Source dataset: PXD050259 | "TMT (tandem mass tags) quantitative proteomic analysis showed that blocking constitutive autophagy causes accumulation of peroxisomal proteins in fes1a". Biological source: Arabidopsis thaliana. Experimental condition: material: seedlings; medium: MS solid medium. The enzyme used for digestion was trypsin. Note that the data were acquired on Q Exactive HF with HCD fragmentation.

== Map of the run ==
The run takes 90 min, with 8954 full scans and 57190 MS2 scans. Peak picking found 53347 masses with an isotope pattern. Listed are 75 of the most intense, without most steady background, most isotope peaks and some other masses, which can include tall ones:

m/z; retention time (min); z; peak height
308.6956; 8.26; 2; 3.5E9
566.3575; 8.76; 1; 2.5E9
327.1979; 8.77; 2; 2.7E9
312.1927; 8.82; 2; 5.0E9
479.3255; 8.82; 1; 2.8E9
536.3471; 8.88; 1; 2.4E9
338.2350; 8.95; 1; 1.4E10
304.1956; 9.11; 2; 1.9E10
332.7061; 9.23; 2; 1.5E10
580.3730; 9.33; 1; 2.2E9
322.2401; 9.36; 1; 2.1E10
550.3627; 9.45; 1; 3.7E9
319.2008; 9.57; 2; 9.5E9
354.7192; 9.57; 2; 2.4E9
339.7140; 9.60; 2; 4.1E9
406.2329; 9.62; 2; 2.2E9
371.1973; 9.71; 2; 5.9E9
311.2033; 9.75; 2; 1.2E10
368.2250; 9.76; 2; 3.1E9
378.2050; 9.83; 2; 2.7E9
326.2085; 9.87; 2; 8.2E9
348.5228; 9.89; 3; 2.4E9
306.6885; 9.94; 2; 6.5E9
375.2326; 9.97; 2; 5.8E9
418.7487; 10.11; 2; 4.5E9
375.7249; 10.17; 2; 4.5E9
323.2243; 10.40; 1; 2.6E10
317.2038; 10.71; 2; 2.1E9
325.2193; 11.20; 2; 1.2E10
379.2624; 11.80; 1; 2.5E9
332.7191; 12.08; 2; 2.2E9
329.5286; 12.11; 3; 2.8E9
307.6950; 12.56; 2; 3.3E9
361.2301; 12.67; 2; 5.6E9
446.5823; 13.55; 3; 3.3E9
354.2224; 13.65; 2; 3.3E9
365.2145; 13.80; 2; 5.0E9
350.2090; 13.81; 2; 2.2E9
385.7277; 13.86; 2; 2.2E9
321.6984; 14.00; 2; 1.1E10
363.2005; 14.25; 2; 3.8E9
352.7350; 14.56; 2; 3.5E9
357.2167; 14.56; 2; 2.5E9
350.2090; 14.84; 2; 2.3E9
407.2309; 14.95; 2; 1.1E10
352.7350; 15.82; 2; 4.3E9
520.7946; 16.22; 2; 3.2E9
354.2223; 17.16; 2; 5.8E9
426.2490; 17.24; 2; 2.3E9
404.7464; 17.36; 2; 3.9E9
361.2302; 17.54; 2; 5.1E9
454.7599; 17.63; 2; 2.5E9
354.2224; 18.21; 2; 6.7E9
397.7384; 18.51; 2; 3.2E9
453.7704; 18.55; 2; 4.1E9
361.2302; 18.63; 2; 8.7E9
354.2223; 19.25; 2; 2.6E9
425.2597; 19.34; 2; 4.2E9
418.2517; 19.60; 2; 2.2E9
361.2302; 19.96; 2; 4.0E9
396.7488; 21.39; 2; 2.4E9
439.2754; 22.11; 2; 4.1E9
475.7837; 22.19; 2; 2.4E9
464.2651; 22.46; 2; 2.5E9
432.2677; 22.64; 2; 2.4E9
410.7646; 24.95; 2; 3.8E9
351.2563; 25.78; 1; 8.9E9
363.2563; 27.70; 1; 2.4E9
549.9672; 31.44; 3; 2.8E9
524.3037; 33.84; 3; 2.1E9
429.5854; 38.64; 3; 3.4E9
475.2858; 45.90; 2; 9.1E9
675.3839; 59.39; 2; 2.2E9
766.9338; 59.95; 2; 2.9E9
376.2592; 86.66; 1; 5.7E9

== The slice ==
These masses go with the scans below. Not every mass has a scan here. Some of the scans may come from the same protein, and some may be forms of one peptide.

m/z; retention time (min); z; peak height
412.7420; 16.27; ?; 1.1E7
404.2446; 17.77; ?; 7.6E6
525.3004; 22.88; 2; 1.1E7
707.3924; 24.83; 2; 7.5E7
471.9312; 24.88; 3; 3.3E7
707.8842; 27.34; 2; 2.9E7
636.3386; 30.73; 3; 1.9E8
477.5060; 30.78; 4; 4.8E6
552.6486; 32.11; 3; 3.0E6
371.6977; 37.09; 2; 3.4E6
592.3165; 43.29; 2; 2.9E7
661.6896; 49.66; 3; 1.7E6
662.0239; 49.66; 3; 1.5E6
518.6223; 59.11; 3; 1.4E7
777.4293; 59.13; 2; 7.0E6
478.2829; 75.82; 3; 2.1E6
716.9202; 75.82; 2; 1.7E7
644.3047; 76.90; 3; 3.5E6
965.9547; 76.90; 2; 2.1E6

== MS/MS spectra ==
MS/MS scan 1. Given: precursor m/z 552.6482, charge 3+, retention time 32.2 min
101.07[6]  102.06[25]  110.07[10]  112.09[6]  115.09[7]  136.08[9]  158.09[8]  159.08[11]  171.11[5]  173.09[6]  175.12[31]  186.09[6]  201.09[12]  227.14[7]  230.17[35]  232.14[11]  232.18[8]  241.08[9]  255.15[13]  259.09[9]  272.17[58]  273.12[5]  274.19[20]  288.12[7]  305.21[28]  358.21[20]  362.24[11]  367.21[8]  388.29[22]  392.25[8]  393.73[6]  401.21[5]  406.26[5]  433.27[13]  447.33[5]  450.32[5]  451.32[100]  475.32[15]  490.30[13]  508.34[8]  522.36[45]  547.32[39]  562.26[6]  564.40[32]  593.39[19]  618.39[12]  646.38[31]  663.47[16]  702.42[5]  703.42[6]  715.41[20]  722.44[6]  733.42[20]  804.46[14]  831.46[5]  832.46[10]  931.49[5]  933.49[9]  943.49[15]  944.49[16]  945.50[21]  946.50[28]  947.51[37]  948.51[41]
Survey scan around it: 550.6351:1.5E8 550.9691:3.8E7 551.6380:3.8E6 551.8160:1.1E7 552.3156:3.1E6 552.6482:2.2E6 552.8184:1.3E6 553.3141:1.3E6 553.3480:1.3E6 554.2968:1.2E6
Top candidate: (+304.21)-QGGVSAEEAAK(+304.21) as its M+1 isotope
Confidence in the match: 0.99
Annotation: 101.07 (imm Q); 102.06 (imm E); 288.12 (int. SAE); 305.21 (intact tag); 433.27 (b1); 451.32 (y1); 490.30 (b2); 522.36 (y2); 547.32 (b3); 593.39 (y3); 618.39 (a4); 646.38 (b4); 715.41 (b5-H2O); 722.44 (y4); 733.42 (b5); 804.46 (b6); 933.49 (b7)

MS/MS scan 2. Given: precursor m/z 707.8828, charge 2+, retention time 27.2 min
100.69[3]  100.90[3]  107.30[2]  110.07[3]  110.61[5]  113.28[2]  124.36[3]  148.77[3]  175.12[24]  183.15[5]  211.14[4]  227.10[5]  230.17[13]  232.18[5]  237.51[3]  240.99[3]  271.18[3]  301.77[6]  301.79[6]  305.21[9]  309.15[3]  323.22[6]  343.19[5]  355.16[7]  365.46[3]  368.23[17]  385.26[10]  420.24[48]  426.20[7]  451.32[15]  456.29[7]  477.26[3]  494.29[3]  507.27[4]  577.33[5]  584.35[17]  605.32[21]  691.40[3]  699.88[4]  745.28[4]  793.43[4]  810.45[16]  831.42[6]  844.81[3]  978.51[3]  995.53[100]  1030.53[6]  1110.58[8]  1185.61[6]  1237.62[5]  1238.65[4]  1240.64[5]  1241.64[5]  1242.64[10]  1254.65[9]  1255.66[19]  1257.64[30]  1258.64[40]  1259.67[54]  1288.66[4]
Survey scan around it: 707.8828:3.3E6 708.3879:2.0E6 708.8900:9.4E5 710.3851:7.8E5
Top candidate: (+304.21)-N(+0.98)GQPEQAPLR
Confidence in the match: 0.99
Annotation: 175.12 (y1); 183.15 (int. PL-CO); 211.14 (int. PL); 227.10 (int. PE); 271.18 (y2-NH3); 305.21 (intact tag); 355.16 (int. QPE); 368.23 (y3-NH3); 385.26 (y3); 420.24 (b1); 426.20 (int. PEQA); 456.29 (y4); 477.26 (b2); 577.33 (a3); 584.35 (y5); 605.32 (b3); 793.43 (y7-NH3); 810.45 (y7); 831.42 (b5); 978.51 (y9-NH3); 995.53 (y9); 1030.53 (b7); 1240.64 (b9); 1241.64 (b9 13C)

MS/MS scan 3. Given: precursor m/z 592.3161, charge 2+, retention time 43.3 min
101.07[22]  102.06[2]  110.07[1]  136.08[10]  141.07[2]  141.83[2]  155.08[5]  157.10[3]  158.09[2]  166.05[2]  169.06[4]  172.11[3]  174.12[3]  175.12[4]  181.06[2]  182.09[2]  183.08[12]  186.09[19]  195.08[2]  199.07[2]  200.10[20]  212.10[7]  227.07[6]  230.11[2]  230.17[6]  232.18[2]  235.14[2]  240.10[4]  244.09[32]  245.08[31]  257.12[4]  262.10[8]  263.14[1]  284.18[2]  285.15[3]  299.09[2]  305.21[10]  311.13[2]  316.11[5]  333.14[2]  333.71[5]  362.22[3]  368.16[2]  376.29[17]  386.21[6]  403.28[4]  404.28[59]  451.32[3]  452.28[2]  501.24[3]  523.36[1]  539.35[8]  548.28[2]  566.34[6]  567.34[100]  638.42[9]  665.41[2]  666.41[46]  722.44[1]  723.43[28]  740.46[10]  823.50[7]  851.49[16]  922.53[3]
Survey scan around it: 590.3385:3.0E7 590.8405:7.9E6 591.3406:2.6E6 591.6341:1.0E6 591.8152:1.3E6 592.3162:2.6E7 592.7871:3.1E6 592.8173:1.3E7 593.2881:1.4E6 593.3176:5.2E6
Top candidate: (+304.21)-VYVGQAQD
Confidence in the match: 0.99
Annotation: 101.07 (imm Q); 136.08 (imm Y); 157.10 (int. VG); 158.09 (int. GQ-CO); 172.11 (int. QA-CO); 186.09 (int. GQ); 200.10 (int. QA); 235.14 (int. YV-CO); 244.09 (y2-H2O); 245.08 (y2-NH3); 257.12 (int. GQA); 262.10 (y2); 263.14 (int. YV); 285.15 (int. VGQ); 305.21 (intact tag); 316.11 (y3-NH3); 333.14 (y3); 376.29 (a1); 404.28 (b1); 539.35 (a2); 567.34 (b2); 638.42 (a3); 666.41 (b3); 723.43 (b4); 823.50 (a5); 851.49 (b5); 922.53 (b6)

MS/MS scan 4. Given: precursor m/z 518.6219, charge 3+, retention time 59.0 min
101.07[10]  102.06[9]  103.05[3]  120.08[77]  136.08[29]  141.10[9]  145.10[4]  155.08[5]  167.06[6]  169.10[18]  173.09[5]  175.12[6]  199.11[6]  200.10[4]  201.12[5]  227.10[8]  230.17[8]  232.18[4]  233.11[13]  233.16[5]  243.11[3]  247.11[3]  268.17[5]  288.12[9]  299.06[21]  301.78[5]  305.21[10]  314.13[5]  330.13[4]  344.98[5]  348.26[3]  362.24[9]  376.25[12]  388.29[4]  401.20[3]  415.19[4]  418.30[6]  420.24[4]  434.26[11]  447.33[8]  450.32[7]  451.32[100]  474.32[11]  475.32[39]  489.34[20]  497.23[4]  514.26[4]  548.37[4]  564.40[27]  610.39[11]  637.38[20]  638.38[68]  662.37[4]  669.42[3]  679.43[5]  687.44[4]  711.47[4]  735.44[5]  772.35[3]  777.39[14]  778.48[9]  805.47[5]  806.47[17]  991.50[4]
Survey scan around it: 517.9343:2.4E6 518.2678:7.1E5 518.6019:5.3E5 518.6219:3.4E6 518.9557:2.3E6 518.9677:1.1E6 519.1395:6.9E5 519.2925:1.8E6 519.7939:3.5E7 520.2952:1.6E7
Top candidate: TAQNVEEAFIK(+304.21)
Confidence in the match: 0.99
Annotation: 101.07 (imm Q); 102.06 (imm E); 120.08 (imm F); 145.10 (a2); 155.08 (b2-H2O); 173.09 (b2); 305.21 (intact tag); 330.13 (int. EEA); 415.19 (b4); 451.32 (y1); 497.23 (b5-NH3); 514.26 (b5); 564.40 (y2); 711.47 (y3); 772.35 (b7)

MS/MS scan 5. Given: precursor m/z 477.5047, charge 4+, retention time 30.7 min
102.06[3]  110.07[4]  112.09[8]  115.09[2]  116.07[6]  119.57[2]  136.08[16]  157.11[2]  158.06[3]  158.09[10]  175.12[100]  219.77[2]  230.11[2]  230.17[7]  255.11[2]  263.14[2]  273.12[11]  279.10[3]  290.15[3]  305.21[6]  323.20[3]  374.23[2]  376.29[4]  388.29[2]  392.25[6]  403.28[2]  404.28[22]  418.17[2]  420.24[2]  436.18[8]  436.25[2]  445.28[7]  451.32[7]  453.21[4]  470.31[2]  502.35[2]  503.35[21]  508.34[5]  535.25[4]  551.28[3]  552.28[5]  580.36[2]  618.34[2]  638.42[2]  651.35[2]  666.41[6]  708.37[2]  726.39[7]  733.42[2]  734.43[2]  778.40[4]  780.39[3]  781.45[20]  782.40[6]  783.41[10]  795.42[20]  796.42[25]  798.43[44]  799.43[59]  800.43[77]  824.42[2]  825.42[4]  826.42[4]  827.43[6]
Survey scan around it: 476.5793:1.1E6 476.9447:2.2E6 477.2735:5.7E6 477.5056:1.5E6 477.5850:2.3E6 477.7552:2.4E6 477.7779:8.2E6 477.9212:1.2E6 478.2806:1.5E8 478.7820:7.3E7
Top candidate: (+304.21)-SPEEVTGEEHGK(+304.21)
Confidence in the match: 0.90
Annotation: 102.06 (imm E); 110.07 (imm H); 305.21 (intact tag); 323.20 (y3++); 392.25 (b1); 451.32 (y1); 508.34 (y2); 618.34 (b3)

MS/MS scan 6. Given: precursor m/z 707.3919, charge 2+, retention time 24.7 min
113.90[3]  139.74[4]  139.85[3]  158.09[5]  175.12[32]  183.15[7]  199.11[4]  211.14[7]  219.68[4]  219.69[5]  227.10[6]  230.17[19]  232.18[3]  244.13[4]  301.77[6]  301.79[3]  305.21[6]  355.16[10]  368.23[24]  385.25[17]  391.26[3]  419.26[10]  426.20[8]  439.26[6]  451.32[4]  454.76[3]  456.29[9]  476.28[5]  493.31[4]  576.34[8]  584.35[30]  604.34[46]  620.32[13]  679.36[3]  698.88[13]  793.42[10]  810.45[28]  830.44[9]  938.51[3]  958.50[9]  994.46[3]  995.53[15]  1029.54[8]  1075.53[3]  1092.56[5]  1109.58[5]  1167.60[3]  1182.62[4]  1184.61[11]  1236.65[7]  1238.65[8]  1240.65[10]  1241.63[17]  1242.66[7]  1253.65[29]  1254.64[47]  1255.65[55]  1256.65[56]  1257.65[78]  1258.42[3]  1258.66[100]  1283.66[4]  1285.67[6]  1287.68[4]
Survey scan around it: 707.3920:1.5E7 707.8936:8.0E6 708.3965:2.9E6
Against scan 2, the neutral mass is about 0.98 Da lighter. Recurring here: that scan's y1, y3, y4, y5, y7 and y9. Moved by the same mass: that scan's b1 to 419.26, b2 to 476.28, b3 to 604.34, b5 to 830.44, b7 to 1029.54.
Top candidate: (+304.21)-NGQPEQAPLR
Confidence in the match: 0.99
Annotation: 158.09 (y1-NH3); 175.12 (y1); 305.21 (intact tag); 355.16 (int. QPE); 368.23 (y3-NH3); 385.25 (y3); 391.26 (a1); 419.26 (b1); 426.20 (int. PEQA); 439.26 (y4-NH3); 456.29 (y4); 476.28 (b2); 576.34 (a3); 584.35 (y5); 604.34 (b3); 698.88 (precursor-NH3++); 793.42 (y7-NH3); 810.45 (y7); 830.44 (b5); 938.51 (y8); 958.50 (b6); 995.53 (y9); 1029.54 (b7)

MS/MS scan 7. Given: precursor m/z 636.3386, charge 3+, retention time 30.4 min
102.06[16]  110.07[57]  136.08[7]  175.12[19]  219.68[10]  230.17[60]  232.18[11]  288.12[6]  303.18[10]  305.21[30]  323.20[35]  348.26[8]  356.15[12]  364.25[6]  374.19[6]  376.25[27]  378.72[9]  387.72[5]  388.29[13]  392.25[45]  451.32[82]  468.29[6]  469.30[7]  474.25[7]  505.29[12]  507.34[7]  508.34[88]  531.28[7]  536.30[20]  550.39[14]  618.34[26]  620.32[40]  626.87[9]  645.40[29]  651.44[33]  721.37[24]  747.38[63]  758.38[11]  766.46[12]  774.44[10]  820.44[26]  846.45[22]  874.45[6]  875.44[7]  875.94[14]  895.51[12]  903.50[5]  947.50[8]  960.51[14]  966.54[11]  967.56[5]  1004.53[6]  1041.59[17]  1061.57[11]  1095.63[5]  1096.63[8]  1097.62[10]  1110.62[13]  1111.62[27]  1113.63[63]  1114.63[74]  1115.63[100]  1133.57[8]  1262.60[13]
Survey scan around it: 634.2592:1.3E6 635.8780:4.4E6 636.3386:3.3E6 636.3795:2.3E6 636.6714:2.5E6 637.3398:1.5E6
Same neutral mass as scan 5, in a different charge state and at about the same time. Recurring here: that scan's b1, b3, y1, y2 and y3++.
Top candidate: (+304.21)-SPEEVTGEEHGK(+304.21)
Confidence in the match: 0.99
Annotation: 102.06 (imm E); 110.07 (imm H); 288.12 (int. TGE); 305.21 (intact tag); 323.20 (y3++); 356.15 (int. PEE); 364.25 (a1); 378.72 (y4-H2O++); 387.72 (y4++); 392.25 (b1); 451.32 (y1); 508.34 (y2); 531.28 (y7++); 618.34 (b3); 645.40 (y3); 747.38 (b4); 758.38 (y11++); 774.44 (y4); 846.45 (b5); 947.50 (b6); 960.51 (y6); 1004.53 (b7); 1133.57 (b8); 1262.60 (b9)

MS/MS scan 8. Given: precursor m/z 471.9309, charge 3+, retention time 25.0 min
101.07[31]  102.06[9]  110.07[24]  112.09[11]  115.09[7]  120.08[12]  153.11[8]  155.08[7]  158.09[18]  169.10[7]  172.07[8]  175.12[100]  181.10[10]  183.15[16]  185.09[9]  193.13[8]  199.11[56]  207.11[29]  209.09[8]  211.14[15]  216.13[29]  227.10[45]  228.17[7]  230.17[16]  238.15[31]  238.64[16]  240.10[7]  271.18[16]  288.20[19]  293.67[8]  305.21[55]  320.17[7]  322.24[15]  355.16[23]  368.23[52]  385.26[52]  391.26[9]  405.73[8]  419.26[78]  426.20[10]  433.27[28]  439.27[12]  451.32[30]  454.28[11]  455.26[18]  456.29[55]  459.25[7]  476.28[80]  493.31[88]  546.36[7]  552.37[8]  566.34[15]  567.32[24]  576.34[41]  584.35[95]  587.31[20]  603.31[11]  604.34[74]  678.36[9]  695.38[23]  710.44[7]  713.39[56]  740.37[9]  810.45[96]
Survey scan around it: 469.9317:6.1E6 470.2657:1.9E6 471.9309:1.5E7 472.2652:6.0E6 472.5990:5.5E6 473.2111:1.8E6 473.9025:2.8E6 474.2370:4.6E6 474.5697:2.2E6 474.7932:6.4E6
The same neutral mass as scan 6, in a different charge state and at about the same time. Recurring here: scan 6's b1, b2, b3, y1, y3, y4, y5 and y7.
Top candidate: (+304.21)-NGQPEQAPLR
Confidence in the match: 0.99
Annotation: 101.07 (imm Q); 102.06 (imm E); 112.09 (imm R-NH3); 158.09 (y1-NH3); 169.10 (int. AP); 175.12 (y1); 183.15 (int. PL-CO); 193.13 (y3++); 199.11 (int. PE-CO); 209.09 (int. PE-H2O); 211.14 (int. PL); 227.10 (int. PE); 271.18 (y2-NH3); 288.20 (y2); 305.21 (intact tag); 355.16 (int. QPE); 368.23 (y3-NH3); 385.26 (y3); 391.26 (a1); 405.73 (y7++); 419.26 (b1); 426.20 (int. PEQA); 439.27 (y4-NH3); 456.29 (y4); 459.25 (b2-NH3); 476.28 (b2); 567.32 (y5-NH3); 576.34 (a3); 584.35 (y5); 587.31 (b3-NH3); 604.34 (b3); 695.38 (y6-H2O); 713.39 (y6); 810.45 (y7)

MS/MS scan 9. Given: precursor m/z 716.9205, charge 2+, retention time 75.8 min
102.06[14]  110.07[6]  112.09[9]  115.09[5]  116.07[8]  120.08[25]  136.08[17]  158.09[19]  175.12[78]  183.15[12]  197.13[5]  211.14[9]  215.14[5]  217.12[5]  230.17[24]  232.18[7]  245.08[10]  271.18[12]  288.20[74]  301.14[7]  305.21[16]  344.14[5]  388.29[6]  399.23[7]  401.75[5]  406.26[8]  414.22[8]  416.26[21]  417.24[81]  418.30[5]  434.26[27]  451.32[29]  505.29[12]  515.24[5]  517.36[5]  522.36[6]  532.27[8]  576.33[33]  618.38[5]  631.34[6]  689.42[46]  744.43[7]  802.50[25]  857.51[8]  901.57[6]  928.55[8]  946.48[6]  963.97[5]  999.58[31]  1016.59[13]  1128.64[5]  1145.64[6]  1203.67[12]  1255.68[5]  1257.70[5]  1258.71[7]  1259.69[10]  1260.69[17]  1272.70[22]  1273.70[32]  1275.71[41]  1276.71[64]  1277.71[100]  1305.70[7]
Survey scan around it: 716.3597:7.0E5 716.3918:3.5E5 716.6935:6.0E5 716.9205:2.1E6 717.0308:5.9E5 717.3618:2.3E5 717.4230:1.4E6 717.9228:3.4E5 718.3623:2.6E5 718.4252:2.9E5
Top candidate: (+304.21)-EAALLVDELR
Confidence in the match: 0.99
Annotation: 102.06 (imm E); 112.09 (imm R-NH3); 158.09 (y1-NH3); 175.12 (y1); 245.08 (int. DE); 271.18 (y2-NH3); 288.20 (y2); 305.21 (intact tag); 344.14 (int. VDE); 399.23 (y3-H2O); 406.26 (a1); 417.24 (y3); 434.26 (b1); 505.29 (b2); 515.24 (y4-NH3); 532.27 (y4); 576.33 (b3); 631.34 (y5); 689.42 (b4); 744.43 (y6); 802.50 (b5); 857.51 (y7); 901.57 (b6); 928.55 (y8); 999.58 (y9); 1016.59 (b7); 1145.64 (b8); 1258.71 (b9)

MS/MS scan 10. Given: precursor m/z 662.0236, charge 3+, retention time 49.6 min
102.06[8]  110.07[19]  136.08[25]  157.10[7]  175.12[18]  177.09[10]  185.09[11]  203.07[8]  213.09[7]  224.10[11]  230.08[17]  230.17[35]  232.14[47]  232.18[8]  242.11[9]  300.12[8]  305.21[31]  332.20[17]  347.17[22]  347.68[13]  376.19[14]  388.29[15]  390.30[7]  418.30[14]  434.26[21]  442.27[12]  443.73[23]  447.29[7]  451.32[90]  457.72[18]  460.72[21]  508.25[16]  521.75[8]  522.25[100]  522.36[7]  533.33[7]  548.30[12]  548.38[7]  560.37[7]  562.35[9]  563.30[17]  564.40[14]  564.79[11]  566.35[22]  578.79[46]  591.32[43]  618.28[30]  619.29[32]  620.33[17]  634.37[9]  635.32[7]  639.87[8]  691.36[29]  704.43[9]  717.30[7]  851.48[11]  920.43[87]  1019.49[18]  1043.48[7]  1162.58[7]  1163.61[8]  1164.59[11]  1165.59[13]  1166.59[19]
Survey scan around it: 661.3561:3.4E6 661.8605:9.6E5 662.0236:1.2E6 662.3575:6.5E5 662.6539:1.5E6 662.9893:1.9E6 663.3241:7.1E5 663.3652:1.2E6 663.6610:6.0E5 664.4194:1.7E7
Top candidate: (+304.21)-EEGANDVLSTPDK(+304.21) as its M+1 isotope
Confidence in the match: 0.99
Annotation: 102.06 (imm E); 305.21 (intact tag); 332.20 (y3++); 434.26 (b1); 451.32 (y1); 563.30 (b2); 566.35 (y2); 691.36 (b4); 851.48 (y5); 920.43 (b6); 1019.49 (b7)

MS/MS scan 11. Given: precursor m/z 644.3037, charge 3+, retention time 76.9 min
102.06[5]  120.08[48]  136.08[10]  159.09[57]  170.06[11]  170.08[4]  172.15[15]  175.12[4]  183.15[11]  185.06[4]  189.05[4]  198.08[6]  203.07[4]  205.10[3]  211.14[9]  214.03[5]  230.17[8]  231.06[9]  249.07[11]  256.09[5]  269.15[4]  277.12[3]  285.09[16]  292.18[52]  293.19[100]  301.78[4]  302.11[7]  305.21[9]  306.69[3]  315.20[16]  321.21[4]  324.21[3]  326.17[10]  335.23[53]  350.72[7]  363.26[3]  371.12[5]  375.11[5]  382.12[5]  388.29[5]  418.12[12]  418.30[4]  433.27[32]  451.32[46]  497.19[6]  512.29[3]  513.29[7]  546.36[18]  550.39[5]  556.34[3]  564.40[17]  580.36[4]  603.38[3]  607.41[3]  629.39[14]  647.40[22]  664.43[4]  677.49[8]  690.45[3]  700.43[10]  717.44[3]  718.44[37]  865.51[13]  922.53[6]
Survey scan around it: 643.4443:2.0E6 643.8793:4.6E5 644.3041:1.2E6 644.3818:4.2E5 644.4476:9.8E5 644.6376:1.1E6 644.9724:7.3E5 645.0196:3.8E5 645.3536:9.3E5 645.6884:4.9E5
Top candidate: (+304.21)-QLTAFGSDDGTVWDD
Confidence in the match: 0.99
Annotation: 120.08 (imm F); 159.09 (imm W); 231.06 (y2-H2O); 249.07 (y2); 305.21 (intact tag); 375.11 (int. GSDD); 433.27 (b1); 546.36 (b2); 629.39 (b3-H2O); 647.40 (b3); 690.45 (a4); 700.43 (b4-H2O); 718.44 (b4); 865.51 (b5); 922.53 (b6)

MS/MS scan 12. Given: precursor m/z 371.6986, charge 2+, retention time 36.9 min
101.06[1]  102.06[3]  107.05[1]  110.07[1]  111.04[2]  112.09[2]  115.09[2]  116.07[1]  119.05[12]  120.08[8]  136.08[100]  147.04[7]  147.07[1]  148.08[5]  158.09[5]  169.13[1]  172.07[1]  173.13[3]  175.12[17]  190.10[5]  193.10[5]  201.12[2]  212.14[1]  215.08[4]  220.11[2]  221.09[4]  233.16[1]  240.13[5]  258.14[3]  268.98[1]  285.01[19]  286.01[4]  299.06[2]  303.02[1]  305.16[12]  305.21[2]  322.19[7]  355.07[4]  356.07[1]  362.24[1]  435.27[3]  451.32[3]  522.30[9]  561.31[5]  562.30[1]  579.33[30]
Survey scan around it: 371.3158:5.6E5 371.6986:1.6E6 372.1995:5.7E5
Top candidate: not identified

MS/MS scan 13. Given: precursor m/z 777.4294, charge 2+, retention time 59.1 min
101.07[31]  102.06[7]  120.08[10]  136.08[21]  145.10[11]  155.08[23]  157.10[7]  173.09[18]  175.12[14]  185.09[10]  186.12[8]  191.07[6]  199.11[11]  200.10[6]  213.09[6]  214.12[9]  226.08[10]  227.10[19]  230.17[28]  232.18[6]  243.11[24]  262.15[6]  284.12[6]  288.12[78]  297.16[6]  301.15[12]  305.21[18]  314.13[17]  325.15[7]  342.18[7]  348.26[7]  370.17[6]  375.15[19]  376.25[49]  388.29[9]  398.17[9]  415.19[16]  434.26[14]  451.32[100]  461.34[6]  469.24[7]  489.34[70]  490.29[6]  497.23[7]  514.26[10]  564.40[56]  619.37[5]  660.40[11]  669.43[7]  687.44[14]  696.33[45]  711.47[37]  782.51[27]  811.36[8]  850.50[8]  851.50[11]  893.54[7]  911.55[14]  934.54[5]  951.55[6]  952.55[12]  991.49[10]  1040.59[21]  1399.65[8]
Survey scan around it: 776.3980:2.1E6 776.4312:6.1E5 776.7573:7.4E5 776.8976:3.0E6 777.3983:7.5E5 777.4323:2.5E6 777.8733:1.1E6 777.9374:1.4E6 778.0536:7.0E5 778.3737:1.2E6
The same neutral mass as scan 4, at another charge and at about the same time. Recurring here: that scan's b2, b4, b5, y1, y2 and y3.
Top candidate: TAQNVEEAFIK(+304.21)
Confidence in the match: 0.99
Annotation: 101.07 (imm Q); 102.06 (imm E); 120.08 (imm F); 145.10 (a2); 155.08 (b2-H2O); 173.09 (b2); 284.12 (b3-NH3); 301.15 (b3); 305.21 (intact tag); 342.18 (int. QNV); 398.17 (b4-NH3); 415.19 (b4); 451.32 (y1); 497.23 (b5-NH3); 514.26 (b5); 564.40 (y2); 711.47 (y3); 782.51 (y4); 893.54 (y5-H2O); 911.55 (y5); 1040.59 (y6)

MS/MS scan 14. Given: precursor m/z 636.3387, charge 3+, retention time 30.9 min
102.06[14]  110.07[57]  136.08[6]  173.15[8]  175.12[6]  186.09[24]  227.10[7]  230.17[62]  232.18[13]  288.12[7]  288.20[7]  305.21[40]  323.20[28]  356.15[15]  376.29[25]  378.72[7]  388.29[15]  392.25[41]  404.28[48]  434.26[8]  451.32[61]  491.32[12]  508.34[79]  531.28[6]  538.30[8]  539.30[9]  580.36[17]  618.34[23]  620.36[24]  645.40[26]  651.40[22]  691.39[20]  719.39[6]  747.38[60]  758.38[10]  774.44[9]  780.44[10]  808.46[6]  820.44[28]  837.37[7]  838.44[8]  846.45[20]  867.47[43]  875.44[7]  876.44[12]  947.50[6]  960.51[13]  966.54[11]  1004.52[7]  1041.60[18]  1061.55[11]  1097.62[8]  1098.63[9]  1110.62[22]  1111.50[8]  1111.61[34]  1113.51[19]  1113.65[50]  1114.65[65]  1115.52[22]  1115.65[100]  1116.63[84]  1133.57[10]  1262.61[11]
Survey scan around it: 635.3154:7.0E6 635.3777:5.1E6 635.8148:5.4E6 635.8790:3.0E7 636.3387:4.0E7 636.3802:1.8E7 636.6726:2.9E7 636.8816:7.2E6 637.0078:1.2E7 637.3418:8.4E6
The same precursor as scan 7. Shared peaks include scan 7's y1, y2, y3, y3++, y4, y6, y7++ and y11++.
Top candidate: (+304.21)-SPEEVTGEEHGK(+304.21)
Confidence in the match: 0.99
Annotation: 102.06 (imm E); 110.07 (imm H); 288.12 (int. TGE); 305.21 (intact tag); 323.20 (y3++); 356.15 (int. PEE); 378.72 (y4-H2O++); 392.25 (b1); 451.32 (y1); 491.32 (y2-NH3); 508.34 (y2); 531.28 (y7++); 618.34 (b3); 645.40 (y3); 719.39 (a4); 747.38 (b4); 758.38 (y11++); 774.44 (y4); 846.45 (b5); 947.50 (b6); 960.51 (y6); 1004.52 (b7); 1061.55 (y7); 1133.57 (b8); 1262.61 (b9)

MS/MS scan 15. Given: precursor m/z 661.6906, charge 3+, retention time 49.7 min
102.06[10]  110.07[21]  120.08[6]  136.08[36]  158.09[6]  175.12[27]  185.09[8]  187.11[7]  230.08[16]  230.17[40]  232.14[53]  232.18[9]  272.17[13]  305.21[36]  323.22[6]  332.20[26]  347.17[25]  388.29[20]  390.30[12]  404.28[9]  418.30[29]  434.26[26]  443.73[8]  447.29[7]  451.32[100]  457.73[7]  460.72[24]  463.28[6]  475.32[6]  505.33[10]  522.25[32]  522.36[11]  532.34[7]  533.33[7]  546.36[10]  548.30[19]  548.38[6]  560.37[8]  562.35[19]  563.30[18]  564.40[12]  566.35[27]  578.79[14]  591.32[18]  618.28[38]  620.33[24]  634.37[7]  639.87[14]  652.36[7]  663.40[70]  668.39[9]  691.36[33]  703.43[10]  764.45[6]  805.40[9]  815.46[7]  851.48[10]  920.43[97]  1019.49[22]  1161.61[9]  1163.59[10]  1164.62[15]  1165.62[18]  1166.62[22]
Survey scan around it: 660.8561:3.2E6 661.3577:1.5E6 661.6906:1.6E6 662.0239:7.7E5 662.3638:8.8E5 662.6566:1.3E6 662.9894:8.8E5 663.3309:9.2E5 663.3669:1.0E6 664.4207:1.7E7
Top candidate: (+304.21)-EEGANDVLSTPDK(+304.21)
Confidence in the match: 0.99
Annotation: 102.06 (imm E); 305.21 (intact tag); 332.20 (y3++); 434.26 (b1); 451.32 (y1); 563.30 (b2); 566.35 (y2); 620.33 (b3); 663.40 (y3); 691.36 (b4); 764.45 (y4); 805.40 (b5); 851.48 (y5); 920.43 (b6); 1019.49 (b7)

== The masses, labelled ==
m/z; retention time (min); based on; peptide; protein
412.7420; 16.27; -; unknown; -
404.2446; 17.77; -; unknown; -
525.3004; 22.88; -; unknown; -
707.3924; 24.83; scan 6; (+304.21)-NGQPEQAPLR; PBP1
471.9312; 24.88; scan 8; (+304.21)-NGQPEQAPLR; PBP1
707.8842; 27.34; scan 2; (+304.21)-N(+0.98)GQPEQAPLR; PBP1
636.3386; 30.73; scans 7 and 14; (+304.21)-SPEEVTGEEHGK(+304.21); PBP1 (or a close relative)
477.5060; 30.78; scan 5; (+304.21)-SPEEVTGEEHGK(+304.21); PBP1 (or a close relative)
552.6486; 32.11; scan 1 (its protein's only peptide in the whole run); (+304.21)-QGGVSAEEAAK(+304.21) as its M+1 isotope; OVA1 (rests on one peptide)
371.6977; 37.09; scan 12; unknown; -
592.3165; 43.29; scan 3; (+304.21)-VYVGQAQD; PBP1 (or a close relative)
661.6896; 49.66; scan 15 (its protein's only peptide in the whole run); (+304.21)-EEGANDVLSTPDK(+304.21); SWI3D (rests on one peptide)
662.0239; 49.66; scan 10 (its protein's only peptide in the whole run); (+304.21)-EEGANDVLSTPDK(+304.21) as its M+1 isotope; SWI3D (rests on one peptide)
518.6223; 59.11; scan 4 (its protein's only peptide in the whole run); TAQNVEEAFIK(+304.21); RABB1C (rests on one peptide)
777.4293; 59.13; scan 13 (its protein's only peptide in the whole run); TAQNVEEAFIK(+304.21); RABB1C (rests on one peptide)
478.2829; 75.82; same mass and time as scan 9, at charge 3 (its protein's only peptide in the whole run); (+304.21)-EAALLVDELR; ALDH3I1 (rests on one peptide)
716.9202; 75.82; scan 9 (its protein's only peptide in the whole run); (+304.21)-EAALLVDELR; ALDH3I1 (rests on one peptide)
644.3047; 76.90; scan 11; (+304.21)-QLTAFGSDDGTVWDD; PBP1
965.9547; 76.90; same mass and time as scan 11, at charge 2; (+304.21)-QLTAFGSDDGTVWDD; PBP1

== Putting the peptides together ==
- Scans 2, 3, 5, 6, 7, 8, 11 and 14: 4 peptides of PYK10-binding protein 1 (PBP1, O04314). These scans cover residues 47-56, 154-168, 177-184 and 196-207 of its 298 residues. 2 of the peptides could also come from a close relative.